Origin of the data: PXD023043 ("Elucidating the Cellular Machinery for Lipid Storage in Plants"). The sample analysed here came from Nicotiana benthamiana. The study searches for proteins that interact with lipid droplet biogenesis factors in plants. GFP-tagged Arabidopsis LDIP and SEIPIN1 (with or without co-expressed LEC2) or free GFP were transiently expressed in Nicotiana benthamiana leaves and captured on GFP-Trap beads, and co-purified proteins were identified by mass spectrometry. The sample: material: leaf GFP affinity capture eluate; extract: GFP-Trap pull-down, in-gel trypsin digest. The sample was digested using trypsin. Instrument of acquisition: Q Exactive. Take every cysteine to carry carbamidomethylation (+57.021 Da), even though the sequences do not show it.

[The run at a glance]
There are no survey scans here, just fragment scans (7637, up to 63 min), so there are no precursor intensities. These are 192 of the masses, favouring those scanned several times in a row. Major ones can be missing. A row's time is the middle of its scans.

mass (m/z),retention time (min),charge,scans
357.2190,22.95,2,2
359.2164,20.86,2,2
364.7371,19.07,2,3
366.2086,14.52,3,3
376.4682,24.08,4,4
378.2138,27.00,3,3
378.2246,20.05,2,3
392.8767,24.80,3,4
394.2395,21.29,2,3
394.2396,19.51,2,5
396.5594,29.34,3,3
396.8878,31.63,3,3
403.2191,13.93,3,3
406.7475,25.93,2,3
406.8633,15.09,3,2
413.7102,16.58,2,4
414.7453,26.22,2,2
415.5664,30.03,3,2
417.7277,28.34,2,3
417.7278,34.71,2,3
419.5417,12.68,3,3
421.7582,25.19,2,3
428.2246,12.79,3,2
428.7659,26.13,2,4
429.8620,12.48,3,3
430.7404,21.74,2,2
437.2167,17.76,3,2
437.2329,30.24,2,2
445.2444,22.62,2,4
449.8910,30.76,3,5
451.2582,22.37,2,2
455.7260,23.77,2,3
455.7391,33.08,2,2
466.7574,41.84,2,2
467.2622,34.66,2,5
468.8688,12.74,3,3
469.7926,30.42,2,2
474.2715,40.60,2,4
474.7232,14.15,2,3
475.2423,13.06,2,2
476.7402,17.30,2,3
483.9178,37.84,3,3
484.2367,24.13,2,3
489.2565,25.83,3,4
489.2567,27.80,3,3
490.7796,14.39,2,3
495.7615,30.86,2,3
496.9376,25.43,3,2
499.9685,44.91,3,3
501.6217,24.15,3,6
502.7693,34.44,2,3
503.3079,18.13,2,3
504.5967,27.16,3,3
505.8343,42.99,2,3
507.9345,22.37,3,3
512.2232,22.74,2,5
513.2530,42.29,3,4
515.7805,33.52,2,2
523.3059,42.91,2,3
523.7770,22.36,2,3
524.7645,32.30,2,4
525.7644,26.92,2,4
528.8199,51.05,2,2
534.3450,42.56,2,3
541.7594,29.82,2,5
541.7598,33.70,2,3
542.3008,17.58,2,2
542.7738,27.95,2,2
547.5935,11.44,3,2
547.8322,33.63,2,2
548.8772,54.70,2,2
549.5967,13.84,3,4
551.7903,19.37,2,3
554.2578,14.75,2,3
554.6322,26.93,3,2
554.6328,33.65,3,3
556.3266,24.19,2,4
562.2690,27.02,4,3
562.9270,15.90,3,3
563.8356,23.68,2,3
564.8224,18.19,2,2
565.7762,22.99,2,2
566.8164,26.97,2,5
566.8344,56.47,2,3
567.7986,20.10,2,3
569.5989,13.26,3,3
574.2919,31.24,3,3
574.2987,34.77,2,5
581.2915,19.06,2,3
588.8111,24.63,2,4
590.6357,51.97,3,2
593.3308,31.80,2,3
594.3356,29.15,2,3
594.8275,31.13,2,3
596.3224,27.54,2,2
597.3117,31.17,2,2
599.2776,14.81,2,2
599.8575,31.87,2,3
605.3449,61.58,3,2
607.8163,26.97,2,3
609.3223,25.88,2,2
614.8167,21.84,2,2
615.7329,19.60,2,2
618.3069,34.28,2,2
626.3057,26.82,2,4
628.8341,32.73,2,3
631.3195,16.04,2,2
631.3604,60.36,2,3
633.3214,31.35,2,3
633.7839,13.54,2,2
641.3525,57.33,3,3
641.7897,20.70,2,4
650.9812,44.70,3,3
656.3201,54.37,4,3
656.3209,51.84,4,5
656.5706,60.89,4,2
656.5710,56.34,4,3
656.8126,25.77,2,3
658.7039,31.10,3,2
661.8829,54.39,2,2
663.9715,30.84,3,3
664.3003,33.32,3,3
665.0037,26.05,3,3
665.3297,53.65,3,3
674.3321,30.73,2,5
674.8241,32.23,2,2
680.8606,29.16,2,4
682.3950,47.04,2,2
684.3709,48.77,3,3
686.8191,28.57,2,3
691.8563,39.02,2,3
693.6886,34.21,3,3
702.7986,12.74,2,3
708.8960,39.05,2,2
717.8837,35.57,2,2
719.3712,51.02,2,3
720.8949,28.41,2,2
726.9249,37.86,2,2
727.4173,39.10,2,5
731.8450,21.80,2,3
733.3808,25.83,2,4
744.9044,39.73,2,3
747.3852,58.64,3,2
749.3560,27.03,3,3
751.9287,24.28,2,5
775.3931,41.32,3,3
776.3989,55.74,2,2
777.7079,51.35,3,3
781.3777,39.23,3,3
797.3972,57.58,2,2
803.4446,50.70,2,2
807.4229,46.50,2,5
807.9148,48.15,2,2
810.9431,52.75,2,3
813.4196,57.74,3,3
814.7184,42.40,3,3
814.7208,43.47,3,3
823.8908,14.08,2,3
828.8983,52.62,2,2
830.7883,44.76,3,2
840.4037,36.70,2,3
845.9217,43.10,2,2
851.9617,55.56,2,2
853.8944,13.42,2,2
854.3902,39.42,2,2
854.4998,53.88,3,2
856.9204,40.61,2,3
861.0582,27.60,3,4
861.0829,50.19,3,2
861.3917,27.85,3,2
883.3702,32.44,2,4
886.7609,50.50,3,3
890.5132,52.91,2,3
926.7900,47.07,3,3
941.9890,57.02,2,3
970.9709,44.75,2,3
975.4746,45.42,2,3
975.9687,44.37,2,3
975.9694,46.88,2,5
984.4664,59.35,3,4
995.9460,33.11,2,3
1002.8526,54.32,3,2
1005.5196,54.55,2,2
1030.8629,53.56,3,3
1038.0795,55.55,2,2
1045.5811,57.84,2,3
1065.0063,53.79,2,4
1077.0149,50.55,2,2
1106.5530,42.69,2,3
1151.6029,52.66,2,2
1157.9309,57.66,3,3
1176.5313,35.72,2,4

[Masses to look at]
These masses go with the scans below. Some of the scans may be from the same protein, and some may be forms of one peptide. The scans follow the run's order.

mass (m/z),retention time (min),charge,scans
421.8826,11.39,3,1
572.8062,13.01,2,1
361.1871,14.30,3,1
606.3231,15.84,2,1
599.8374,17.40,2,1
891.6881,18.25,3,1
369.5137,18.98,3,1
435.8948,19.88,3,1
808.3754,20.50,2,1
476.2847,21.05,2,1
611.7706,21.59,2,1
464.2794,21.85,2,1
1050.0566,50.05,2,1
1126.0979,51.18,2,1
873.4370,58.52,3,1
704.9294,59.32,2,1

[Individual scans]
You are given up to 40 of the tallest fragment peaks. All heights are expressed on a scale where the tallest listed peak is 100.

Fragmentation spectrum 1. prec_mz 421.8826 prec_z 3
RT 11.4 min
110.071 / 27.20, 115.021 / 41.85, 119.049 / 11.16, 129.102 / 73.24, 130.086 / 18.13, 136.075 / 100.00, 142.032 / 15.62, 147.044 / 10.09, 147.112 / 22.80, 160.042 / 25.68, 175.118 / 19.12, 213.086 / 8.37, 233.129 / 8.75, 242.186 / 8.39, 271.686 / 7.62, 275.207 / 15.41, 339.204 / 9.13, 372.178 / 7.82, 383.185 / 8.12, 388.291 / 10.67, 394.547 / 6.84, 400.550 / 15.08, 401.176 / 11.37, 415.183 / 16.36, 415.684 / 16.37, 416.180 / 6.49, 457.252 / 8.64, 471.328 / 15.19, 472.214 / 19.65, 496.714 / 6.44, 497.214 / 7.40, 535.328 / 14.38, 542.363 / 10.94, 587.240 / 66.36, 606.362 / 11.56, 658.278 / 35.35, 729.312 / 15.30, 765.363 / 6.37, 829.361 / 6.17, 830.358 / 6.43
Match: DREADAAM[+15.9949]IKK
Probability correct: 99%
Source protein: a variant or close relative of Glycerol-3-phosphate 2-O-acyltransferase 4-like (LOC104243693, A0A1U7YDB2, Nicotiana sylvestris)
Peaks accounted for:
m/z 129.102: y1-H2O+
m/z 130.086: y1-NH3+
m/z 147.112: y1+
m/z 275.207: y2+
m/z 339.204: y6++
m/z 388.291: y3+
m/z 400.550: prec-CH4SO+++
m/z 401.176: b3+
m/z 471.328: y4-CH4SO+
m/z 472.214: b4+
m/z 535.328: y4+
m/z 542.363: y5-CH4SO+
m/z 587.240: b5+
m/z 606.362: y5+
m/z 658.278: b6+
m/z 729.312: b7+

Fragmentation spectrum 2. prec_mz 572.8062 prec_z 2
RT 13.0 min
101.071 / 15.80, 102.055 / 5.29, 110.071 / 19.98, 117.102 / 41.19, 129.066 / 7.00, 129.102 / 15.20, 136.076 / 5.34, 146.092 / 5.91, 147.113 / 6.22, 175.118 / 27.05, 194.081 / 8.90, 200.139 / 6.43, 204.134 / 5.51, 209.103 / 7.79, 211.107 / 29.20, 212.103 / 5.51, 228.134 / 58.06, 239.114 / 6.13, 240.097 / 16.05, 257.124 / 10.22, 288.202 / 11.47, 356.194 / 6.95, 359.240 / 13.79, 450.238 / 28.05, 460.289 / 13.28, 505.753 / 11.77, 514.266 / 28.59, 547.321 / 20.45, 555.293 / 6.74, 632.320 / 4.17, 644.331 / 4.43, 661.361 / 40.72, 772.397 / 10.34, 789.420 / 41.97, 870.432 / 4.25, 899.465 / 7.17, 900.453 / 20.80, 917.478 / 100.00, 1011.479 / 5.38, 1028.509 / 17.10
Match: VQQQNSTALR
Probability correct: 99%
Source protein: Cystathionine gamma-synthase 1, chloroplastic (CGS1, Q9ZPL5, Nicotiana tabacum)
Peaks accounted for:
m/z 101.071: imm Q
m/z 175.118: y1+
m/z 200.139: a2+
m/z 211.107: b2-NH3+
m/z 228.134: b2+
m/z 257.124: int(QQ)
m/z 288.202: y2+
m/z 356.194: b3+
m/z 359.240: y3+
m/z 450.238: y8-H2O++
m/z 460.289: y4+
m/z 514.266: y9-H2O++
m/z 547.321: y5+
m/z 644.331: y6-NH3+
m/z 661.361: y6+
m/z 772.397: y7-NH3+
m/z 789.420: y7+
m/z 899.465: y8-H2O+
m/z 900.453: y8-NH3+
m/z 917.478: y8+
m/z 1028.509: y9-NH3+

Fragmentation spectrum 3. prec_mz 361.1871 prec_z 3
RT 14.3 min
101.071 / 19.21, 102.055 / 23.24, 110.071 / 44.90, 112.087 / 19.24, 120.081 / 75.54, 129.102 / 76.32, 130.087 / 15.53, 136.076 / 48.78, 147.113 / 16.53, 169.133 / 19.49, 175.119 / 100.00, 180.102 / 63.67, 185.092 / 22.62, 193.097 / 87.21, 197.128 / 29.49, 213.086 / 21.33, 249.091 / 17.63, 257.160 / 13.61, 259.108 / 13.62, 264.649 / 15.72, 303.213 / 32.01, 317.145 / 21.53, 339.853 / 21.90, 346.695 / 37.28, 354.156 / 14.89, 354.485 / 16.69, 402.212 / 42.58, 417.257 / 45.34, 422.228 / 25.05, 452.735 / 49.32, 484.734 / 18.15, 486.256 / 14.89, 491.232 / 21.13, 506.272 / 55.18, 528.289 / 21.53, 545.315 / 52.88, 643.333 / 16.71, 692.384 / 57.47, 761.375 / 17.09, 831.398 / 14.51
Match: LM[+15.9949]EFQNKR
Probability correct: 99%
Source protein: Ferritin-1, chloroplastic (FER1, Q8RX97, Nicotiana tabacum)
Peaks accounted for:
m/z 101.071: imm Q
m/z 102.055: imm E
m/z 112.087: imm R-NH3
m/z 120.081: imm F
m/z 175.119: y1+
m/z 197.128: b2-CH4SO+
m/z 264.649: y4-NH3++
m/z 303.213: y2+
m/z 339.853: prec-CH4SO+++
m/z 346.695: y5++
m/z 402.212: y6-H2O++
m/z 417.257: y3+
m/z 452.735: y7-CH4SO++
m/z 484.734: y7++
m/z 528.289: y4-NH3+
m/z 545.315: y4+
m/z 692.384: y5+

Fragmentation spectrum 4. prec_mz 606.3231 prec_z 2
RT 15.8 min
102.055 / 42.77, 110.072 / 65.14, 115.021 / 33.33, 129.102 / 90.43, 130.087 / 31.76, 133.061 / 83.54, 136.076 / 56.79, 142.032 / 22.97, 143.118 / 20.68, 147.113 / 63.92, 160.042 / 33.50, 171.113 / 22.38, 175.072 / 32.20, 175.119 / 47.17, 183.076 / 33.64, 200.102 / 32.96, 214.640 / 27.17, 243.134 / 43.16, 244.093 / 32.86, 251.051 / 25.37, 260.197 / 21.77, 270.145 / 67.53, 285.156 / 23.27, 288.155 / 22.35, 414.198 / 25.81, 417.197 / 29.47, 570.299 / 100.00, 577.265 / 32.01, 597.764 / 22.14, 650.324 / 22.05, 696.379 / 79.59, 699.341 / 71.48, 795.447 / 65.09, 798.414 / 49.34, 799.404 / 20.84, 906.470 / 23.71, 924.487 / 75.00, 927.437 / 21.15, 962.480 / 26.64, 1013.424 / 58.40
Match: SSIEVANHVQK
Probability correct: 99%
Source protein: Glycerol-3-phosphate 2-O-acyltransferase 4-like (LOC104243693, A0A1U7YDB2, Nicotiana sylvestris)
Peaks accounted for:
m/z 102.055: imm E
m/z 110.072: imm H
m/z 129.102: y1-H2O+
m/z 130.087: y1-NH3+
m/z 147.113: y1+
m/z 175.072: b2+
m/z 270.145: b3-H2O+
m/z 285.156: int(VAN)
m/z 288.155: b3+
m/z 414.198: int(EVAN)
m/z 417.197: b4+
m/z 696.379: y6+
m/z 795.447: y7+
m/z 906.470: y8-H2O+
m/z 924.487: y8+

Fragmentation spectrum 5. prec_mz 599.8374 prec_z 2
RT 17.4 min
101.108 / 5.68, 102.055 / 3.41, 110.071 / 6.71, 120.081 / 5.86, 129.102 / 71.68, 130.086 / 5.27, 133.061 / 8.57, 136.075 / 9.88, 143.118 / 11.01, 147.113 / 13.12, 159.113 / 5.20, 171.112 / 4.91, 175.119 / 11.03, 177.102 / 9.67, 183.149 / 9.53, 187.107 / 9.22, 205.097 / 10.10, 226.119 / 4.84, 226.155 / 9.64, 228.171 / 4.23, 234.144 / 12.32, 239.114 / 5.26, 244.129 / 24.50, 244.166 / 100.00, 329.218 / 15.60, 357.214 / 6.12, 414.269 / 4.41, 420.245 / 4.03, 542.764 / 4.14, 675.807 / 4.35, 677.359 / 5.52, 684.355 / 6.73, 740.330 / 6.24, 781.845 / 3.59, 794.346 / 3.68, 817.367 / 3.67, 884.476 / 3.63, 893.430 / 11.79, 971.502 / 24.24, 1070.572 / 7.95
Match: KVSTVTYSVSK
Probability correct: 99%
Source protein: Glycerol-3-phosphate 2-O-acyltransferase 4-like (LOC104243693, A0A1U7YDB2, Nicotiana sylvestris)
Peaks accounted for:
m/z 101.108: a1+
m/z 129.102: y1-H2O+
m/z 130.086: y1-NH3+
m/z 136.075: imm Y
m/z 147.113: y1+
m/z 228.171: b2+
m/z 234.144: y2+
m/z 420.245: y4+
m/z 684.355: y6+
m/z 884.476: y8+
m/z 971.502: y9+
m/z 1070.572: y10+

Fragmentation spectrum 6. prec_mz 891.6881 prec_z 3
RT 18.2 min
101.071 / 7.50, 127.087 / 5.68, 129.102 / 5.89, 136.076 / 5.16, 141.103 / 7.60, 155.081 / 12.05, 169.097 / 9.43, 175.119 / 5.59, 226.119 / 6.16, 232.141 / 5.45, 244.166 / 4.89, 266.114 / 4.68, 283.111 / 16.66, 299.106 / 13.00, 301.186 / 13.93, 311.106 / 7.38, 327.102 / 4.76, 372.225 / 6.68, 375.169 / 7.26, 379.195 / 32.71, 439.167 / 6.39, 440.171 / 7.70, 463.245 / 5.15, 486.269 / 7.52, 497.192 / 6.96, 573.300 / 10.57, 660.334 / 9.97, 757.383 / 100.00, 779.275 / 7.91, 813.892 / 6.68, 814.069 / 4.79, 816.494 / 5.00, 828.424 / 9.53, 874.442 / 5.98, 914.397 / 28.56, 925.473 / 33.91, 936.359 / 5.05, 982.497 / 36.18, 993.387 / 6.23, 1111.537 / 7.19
Match: no confident match

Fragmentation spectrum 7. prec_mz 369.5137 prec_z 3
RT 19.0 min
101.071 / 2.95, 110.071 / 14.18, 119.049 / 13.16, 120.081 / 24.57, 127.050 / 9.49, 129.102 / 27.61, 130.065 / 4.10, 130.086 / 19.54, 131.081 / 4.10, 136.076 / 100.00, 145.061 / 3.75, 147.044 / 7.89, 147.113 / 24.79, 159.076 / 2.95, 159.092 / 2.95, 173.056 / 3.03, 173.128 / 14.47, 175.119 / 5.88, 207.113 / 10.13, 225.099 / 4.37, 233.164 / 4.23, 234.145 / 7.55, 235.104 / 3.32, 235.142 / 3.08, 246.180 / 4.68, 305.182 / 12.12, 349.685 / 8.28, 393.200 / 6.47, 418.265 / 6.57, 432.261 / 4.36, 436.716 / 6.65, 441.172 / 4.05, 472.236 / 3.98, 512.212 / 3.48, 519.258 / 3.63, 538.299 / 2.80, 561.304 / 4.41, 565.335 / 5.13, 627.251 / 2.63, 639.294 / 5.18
Match: YASSHEWVK
Probability correct: 99%
Source protein: Glycine cleavage system H protein (LOC104214851, A0A1U7V3T4, Nicotiana sylvestris)
Peaks accounted for:
m/z 110.071: imm H
m/z 129.102: y1-H2O+
m/z 130.086: y1-NH3+
m/z 131.081: int(AS-CO)
m/z 136.076: imm Y
m/z 147.113: y1+
m/z 159.076: int(AS)
m/z 159.092: imm W
m/z 207.113: a2+
m/z 225.099: int(SH)
m/z 235.104: b2+
m/z 246.180: y2+
m/z 349.685: y5++
m/z 393.200: y6++
m/z 432.261: y3+
m/z 436.716: y7++
m/z 441.172: int(SSHE)
m/z 472.236: y8++
m/z 561.304: y4+

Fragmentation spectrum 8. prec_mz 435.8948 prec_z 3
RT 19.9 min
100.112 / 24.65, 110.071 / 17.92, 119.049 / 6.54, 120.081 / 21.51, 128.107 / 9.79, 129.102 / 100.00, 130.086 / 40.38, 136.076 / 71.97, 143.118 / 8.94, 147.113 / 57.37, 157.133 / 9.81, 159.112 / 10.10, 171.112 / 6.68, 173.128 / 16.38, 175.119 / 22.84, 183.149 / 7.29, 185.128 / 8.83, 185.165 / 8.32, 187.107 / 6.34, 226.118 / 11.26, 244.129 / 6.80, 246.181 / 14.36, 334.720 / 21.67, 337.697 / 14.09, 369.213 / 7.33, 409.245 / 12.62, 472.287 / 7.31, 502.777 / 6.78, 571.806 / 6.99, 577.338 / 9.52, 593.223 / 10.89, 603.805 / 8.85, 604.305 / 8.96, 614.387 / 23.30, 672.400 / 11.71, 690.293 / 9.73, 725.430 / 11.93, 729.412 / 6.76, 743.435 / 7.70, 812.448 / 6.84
Match: VSDKM[+15.9949]DPSALVK
Probability correct: 99%
Source protein: Phospho-2-dehydro-3-deoxyheptonate aldolase 1, chloroplastic (DHAPS-1, P27608, Nicotiana tabacum)
Peaks accounted for:
m/z 129.102: y1-H2O+
m/z 130.086: y1-NH3+
m/z 147.113: y1+
m/z 159.112: a2+
m/z 187.107: b2+
m/z 246.181: y2+
m/z 369.213: int(PSAL)
m/z 502.777: y9++
m/z 571.806: y11-CH4SO++
m/z 603.805: y11++
m/z 604.305: y11++ 13C
m/z 614.387: y6+
m/z 729.412: y7+
m/z 812.448: y8-CH4SO+

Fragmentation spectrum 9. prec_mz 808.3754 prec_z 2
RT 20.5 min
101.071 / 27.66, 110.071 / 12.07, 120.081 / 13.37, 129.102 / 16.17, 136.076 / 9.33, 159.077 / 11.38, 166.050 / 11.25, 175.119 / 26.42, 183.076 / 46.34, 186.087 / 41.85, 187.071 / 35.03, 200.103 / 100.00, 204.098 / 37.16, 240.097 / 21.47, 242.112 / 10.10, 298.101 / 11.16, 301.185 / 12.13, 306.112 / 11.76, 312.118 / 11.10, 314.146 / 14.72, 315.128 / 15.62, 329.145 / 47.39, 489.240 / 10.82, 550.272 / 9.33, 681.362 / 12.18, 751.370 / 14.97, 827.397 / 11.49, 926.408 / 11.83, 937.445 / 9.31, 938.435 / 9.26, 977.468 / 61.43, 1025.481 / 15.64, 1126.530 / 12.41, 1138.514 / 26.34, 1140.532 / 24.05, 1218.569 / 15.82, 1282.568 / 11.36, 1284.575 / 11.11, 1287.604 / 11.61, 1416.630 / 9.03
Match: AQEFGQQHVTGTQQG
Probability correct: 99%
Source protein: Oleosin (LOC104227672, A0A1U7WHZ8, Nicotiana sylvestris)
Peaks accounted for:
m/z 101.071: imm Q
m/z 110.071: imm H
m/z 120.081: imm F
m/z 159.077: int(TG)
m/z 183.076: b2-NH3+
m/z 186.087: y2-H2O+
m/z 187.071: y2-NH3+
m/z 200.103: b2+
m/z 204.098: y2+
m/z 312.118: b3-NH3+
m/z 314.146: y3-H2O+
m/z 315.128: y3-NH3+
m/z 329.145: b3+
m/z 827.397: y8+
m/z 926.408: b8+
m/z 937.445: y9-H2O+
m/z 938.435: y9-NH3+
m/z 1025.481: b9+
m/z 1126.530: b10+
m/z 1140.532: y11+
m/z 1284.575: b12+
m/z 1287.604: y12+
m/z 1416.630: y13+

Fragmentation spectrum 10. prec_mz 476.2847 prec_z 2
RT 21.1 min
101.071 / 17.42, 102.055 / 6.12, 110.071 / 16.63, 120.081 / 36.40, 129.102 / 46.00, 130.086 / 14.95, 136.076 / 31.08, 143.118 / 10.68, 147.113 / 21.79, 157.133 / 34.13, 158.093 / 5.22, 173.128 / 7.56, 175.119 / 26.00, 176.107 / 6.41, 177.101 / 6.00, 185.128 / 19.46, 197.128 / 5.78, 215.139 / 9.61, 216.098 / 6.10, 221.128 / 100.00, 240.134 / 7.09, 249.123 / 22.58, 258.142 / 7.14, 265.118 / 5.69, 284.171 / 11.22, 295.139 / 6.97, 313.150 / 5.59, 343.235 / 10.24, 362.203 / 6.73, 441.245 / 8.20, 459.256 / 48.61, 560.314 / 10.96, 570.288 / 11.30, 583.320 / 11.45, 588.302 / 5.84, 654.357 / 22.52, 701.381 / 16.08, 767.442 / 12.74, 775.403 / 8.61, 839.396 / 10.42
Match: ALIAAVEHK
Probability correct: 99%
Source protein: Tripeptidyl-peptidase 2 (LOC104243251, A0A1U7Y430, Nicotiana sylvestris)
Peaks accounted for:
m/z 102.055: imm E
m/z 110.071: imm H
m/z 129.102: y1-H2O+
m/z 130.086: y1-NH3+
m/z 147.113: y1+
m/z 157.133: a2+
m/z 185.128: b2+
m/z 284.171: y2+
m/z 583.320: y5+
m/z 654.357: y6+
m/z 767.442: y7+

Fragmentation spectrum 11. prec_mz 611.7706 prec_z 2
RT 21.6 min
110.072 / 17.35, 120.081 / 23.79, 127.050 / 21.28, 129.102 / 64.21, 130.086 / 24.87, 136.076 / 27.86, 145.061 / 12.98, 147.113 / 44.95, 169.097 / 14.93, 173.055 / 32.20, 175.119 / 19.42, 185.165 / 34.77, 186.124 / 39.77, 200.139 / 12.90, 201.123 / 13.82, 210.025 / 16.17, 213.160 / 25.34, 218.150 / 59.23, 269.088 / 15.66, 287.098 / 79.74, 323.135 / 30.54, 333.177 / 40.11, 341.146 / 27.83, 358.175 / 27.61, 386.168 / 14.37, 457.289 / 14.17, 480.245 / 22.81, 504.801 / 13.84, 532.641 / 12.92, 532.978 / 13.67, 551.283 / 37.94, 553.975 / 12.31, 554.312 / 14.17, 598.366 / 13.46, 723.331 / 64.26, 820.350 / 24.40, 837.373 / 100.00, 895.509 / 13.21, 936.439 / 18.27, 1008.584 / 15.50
Match: GDNVNGDAFDAK
Probability correct: 99%
Source protein: Phospho-2-dehydro-3-deoxyheptonate aldolase 1, chloroplastic (DHAPS-1, P27608, Nicotiana tabacum)
Peaks accounted for:
m/z 120.081: imm F
m/z 129.102: y1-H2O+
m/z 130.086: y1-NH3+
m/z 145.061: a2+
m/z 147.113: y1+
m/z 173.055: b2+
m/z 200.139: y2-H2O+
m/z 201.123: y2-NH3+
m/z 218.150: y2+
m/z 269.088: b3-H2O+
m/z 287.098: b3+
m/z 333.177: y3+
m/z 386.168: b4+
m/z 480.245: y4+
m/z 551.283: y5+
m/z 723.331: y7+
m/z 820.350: y8-NH3+
m/z 837.373: y8+
m/z 936.439: y9+

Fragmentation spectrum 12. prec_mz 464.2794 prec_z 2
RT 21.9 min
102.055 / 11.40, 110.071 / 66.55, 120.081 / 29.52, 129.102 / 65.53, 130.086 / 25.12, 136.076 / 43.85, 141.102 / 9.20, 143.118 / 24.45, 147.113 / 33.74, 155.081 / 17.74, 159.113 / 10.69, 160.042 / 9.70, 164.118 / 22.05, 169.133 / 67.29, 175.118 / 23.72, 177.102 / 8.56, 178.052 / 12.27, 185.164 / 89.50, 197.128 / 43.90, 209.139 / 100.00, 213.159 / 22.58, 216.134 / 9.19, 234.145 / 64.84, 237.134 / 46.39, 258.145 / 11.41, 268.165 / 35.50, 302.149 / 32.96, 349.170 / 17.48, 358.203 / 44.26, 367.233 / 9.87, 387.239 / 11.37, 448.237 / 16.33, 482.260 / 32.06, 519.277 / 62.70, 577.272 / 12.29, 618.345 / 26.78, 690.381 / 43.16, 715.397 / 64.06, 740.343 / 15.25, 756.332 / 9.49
Match: IVPVAVDSK
Probability correct: 99%
Source protein: Glycerol-3-phosphate 2-O-acyltransferase 4-like (LOC104243693, A0A1U7YDB2, Nicotiana sylvestris)
Peaks accounted for:
m/z 129.102: y1-H2O+
m/z 130.086: y1-NH3+
m/z 147.113: y1+
m/z 185.164: a2+
m/z 213.159: b2+
m/z 216.134: y2-H2O+
m/z 234.145: y2+
m/z 268.165: int(PVA)
m/z 349.170: y3+
m/z 358.203: y7++
m/z 367.233: int(VPVA)
m/z 448.237: y4+
m/z 482.260: int(PVAVD)
m/z 519.277: y5+
m/z 618.345: y6+
m/z 715.397: y7+

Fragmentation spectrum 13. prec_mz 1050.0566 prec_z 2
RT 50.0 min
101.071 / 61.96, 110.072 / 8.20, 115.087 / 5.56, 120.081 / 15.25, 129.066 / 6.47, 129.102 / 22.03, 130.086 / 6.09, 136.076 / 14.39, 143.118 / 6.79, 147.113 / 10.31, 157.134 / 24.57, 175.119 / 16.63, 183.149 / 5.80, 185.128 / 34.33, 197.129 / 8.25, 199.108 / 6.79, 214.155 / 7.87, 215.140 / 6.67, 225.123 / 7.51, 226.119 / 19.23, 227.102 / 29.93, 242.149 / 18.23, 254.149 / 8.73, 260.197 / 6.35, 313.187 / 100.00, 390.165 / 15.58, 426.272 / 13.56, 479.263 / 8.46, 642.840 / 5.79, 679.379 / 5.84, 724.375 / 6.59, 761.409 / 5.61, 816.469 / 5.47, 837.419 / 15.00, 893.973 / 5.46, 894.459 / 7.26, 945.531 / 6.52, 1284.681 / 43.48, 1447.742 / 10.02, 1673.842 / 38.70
Match: ALQLPEYPNQEELQSVLK
Probability correct: 99%
Source protein: Phospho-2-dehydro-3-deoxyheptonate aldolase 1, chloroplastic (DHAPS-1, P27608, Nicotiana tabacum)
Peaks accounted for:
m/z 101.071: imm Q
m/z 129.102: y1-H2O+
m/z 130.086: y1-NH3+
m/z 136.076: imm Y
m/z 147.113: y1+
m/z 157.134: a2+
m/z 185.128: b2+
m/z 199.108: int(PE-CO)
m/z 214.155: int(LQ-CO)
m/z 227.102: int(PE)
m/z 242.149: int(LQ)
m/z 260.197: y2+
m/z 313.187: b3+
m/z 390.165: int(PEY)
m/z 426.272: b4+
m/z 642.840: y11++
m/z 724.375: y12++
m/z 837.419: y14++
m/z 893.973: y15++
m/z 945.531: y8+
m/z 1284.681: y11+
m/z 1447.742: y12+
m/z 1673.842: y14+

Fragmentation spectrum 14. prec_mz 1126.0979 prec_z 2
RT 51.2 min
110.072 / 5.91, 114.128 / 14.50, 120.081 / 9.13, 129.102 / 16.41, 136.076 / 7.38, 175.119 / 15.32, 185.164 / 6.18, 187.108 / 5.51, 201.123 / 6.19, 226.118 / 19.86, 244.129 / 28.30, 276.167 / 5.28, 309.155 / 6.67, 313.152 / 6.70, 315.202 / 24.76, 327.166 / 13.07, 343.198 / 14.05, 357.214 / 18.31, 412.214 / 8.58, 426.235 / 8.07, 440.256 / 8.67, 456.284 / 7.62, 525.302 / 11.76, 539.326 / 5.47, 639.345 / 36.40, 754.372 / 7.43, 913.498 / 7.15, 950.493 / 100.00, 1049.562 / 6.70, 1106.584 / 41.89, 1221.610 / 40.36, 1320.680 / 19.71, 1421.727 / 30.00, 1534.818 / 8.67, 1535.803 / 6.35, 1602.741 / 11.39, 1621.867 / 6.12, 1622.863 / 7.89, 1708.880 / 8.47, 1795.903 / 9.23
Match: VSGVLSSSLTVDGVPVDSYLTR
Probability correct: 99%
Source protein: V-type proton ATPase subunit C (LOC104234953, A0A1U7XB84, Nicotiana sylvestris)
Peaks accounted for:
m/z 136.076: imm Y
m/z 175.119: y1+
m/z 187.108: b2+
m/z 201.123: int(LS)
m/z 226.118: b3-H2O+
m/z 244.129: b3+
m/z 276.167: y2+
m/z 315.202: a4+
m/z 343.198: b4+
m/z 357.214: int(SGVL)
m/z 456.284: b5+
m/z 525.302: b6-H2O+
m/z 639.345: y5+
m/z 754.372: y6+
m/z 913.498: b10-H2O+
m/z 950.493: y8+
m/z 1049.562: y9+
m/z 1106.584: y10+
m/z 1221.610: y11+
m/z 1320.680: y12+
m/z 1421.727: y13+
m/z 1534.818: y14+
m/z 1708.880: y16+
m/z 1795.903: y17+

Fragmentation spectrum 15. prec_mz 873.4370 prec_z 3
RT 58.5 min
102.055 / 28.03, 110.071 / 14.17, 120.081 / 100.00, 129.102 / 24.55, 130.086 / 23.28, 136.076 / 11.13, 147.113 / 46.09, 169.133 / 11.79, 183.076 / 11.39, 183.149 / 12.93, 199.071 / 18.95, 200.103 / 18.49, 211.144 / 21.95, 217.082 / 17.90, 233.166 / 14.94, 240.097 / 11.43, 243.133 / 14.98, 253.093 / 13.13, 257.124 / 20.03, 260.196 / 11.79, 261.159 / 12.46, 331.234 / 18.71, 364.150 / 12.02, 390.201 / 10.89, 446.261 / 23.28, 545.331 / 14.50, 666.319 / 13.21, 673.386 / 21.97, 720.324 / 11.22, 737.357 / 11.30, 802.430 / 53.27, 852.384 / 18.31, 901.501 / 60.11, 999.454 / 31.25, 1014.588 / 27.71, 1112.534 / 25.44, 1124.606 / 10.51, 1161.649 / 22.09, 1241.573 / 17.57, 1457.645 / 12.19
Match: SNDVHLADFLESEFLVEQVDAIK
Probability correct: 99%
Source protein: Ferritin-1, chloroplastic (FER1, Q8RX97, Nicotiana tabacum)
Peaks accounted for:
m/z 102.055: imm E
m/z 110.071: imm H
m/z 120.081: imm F
m/z 129.102: y1-H2O+
m/z 130.086: y1-NH3+
m/z 147.113: y1+
m/z 199.071: int(ES-H2O)
m/z 217.082: int(ES)
m/z 233.166: int(FL-CO)
m/z 243.133: int(LE)
m/z 260.196: y2+
m/z 261.159: int(FL)
m/z 331.234: y3+
m/z 364.150: int(SEF)
m/z 390.201: int(FLE)
m/z 446.261: y4+
m/z 545.331: y5+
m/z 666.319: b6+
m/z 673.386: y6+
m/z 720.324: b7-NH3+
m/z 737.357: b7+
m/z 802.430: y7+
m/z 852.384: b8+
m/z 901.501: y8+
m/z 999.454: b9+
m/z 1014.588: y9+
m/z 1112.534: b10+
m/z 1161.649: y10+
m/z 1241.573: b11+
m/z 1457.645: b13+

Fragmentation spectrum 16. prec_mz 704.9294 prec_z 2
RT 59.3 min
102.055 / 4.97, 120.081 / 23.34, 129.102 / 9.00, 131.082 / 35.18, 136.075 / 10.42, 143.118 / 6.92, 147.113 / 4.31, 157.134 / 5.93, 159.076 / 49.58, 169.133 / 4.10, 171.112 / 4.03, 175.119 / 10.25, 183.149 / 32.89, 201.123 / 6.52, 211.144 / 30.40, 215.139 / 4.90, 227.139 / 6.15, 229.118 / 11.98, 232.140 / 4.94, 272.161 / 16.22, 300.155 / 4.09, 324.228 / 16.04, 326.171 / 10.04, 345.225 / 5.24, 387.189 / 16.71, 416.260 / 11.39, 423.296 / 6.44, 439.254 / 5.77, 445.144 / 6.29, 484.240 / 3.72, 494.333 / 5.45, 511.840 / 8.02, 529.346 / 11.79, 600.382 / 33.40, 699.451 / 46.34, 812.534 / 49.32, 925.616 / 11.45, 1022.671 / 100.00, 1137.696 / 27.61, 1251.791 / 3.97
Match: SALDPIIVAIALGR
Probability correct: 99%
Source protein: Glycerol-3-phosphate 2-O-acyltransferase 4-like (LOC104243693, A0A1U7YDB2, Nicotiana sylvestris)
Peaks accounted for:
m/z 131.082: a2+
m/z 143.118: int(VA-CO)
m/z 159.076: b2+
m/z 171.112: int(VA)
m/z 175.119: y1+
m/z 183.149: int(PI-CO)
m/z 201.123: int(LD-CO)
m/z 211.144: int(PI)
m/z 229.118: int(LD)
m/z 232.140: y2+
m/z 272.161: b3+
m/z 300.155: int(ALD)
m/z 324.228: int(PII)
m/z 326.171: int(LDP)
m/z 345.225: y3+
m/z 387.189: b4+
m/z 416.260: y4+
m/z 423.296: int(PIIV)
m/z 439.254: int(LDPI)
m/z 484.240: b5+
m/z 494.333: int(PIIVA)
m/z 511.840: y10++
m/z 529.346: y5+
m/z 600.382: y6+
m/z 699.451: y7+
m/z 812.534: y8+
m/z 925.616: y9+
m/z 1022.671: y10+
m/z 1137.696: y11+

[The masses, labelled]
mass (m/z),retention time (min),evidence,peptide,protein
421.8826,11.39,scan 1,DREADAAM[+15.9949]IKK,a variant or close relative of Glycerol-3-phosphate 2-O-acyltransferase 4-like (A0A1U7YDB2)
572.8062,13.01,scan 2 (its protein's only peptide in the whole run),VQQQNSTALR,CGS1 (rests on one peptide)
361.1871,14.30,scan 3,LM[+15.9949]EFQNKR,FER1
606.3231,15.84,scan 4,SSIEVANHVQK,Glycerol-3-phosphate 2-O-acyltransferase 4-like (A0A1U7YDB2)
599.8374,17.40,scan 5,KVSTVTYSVSK,Glycerol-3-phosphate 2-O-acyltransferase 4-like (A0A1U7YDB2)
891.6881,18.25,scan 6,unknown,-
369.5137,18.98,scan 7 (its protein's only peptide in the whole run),YASSHEWVK,Glycine cleavage system H protein (A0A1U7V3T4) (rests on one peptide)
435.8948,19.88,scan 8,VSDKM[+15.9949]DPSALVK,DHAPS-1
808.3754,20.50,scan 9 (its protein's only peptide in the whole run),AQEFGQQHVTGTQQG,Oleosin (A0A1U7WHZ8) (rests on one peptide)
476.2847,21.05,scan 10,ALIAAVEHK,Tripeptidyl-peptidase 2 (A0A1U7Y430)
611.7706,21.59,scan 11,GDNVNGDAFDAK,DHAPS-1
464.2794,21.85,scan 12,IVPVAVDSK,Glycerol-3-phosphate 2-O-acyltransferase 4-like (A0A1U7YDB2)
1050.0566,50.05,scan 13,ALQLPEYPNQEELQSVLK,DHAPS-1
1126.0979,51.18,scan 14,VSGVLSSSLTVDGVPVDSYLTR,V-type proton ATPase subunit C (A0A1U7XB84)
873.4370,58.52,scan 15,SNDVHLADFLESEFLVEQVDAIK,FER1
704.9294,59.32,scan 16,SALDPIIVAIALGR,Glycerol-3-phosphate 2-O-acyltransferase 4-like (A0A1U7YDB2)

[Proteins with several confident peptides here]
- Scans 1, 4, 5, 12 and 16: 5 peptides of Glycerol-3-phosphate 2-O-acyltransferase 4-like (LOC104243693, A0A1U7YDB2, Nicotiana sylvestris) or of its close relatives.
- Scans 3 and 15: 2 peptides of Ferritin-1, chloroplastic (FER1, Q8RX97, Nicotiana tabacum). These scans cover residues 138-145 and 197-219 of its 251 residues.
- Scans 8, 11 and 13: 3 peptides of Phospho-2-dehydro-3-deoxyheptonate aldolase 1, chloroplastic (DHAPS-1, P27608, Nicotiana tabacum). These scans cover residues 100-117, 219-230 and 376-387 of its 542 residues.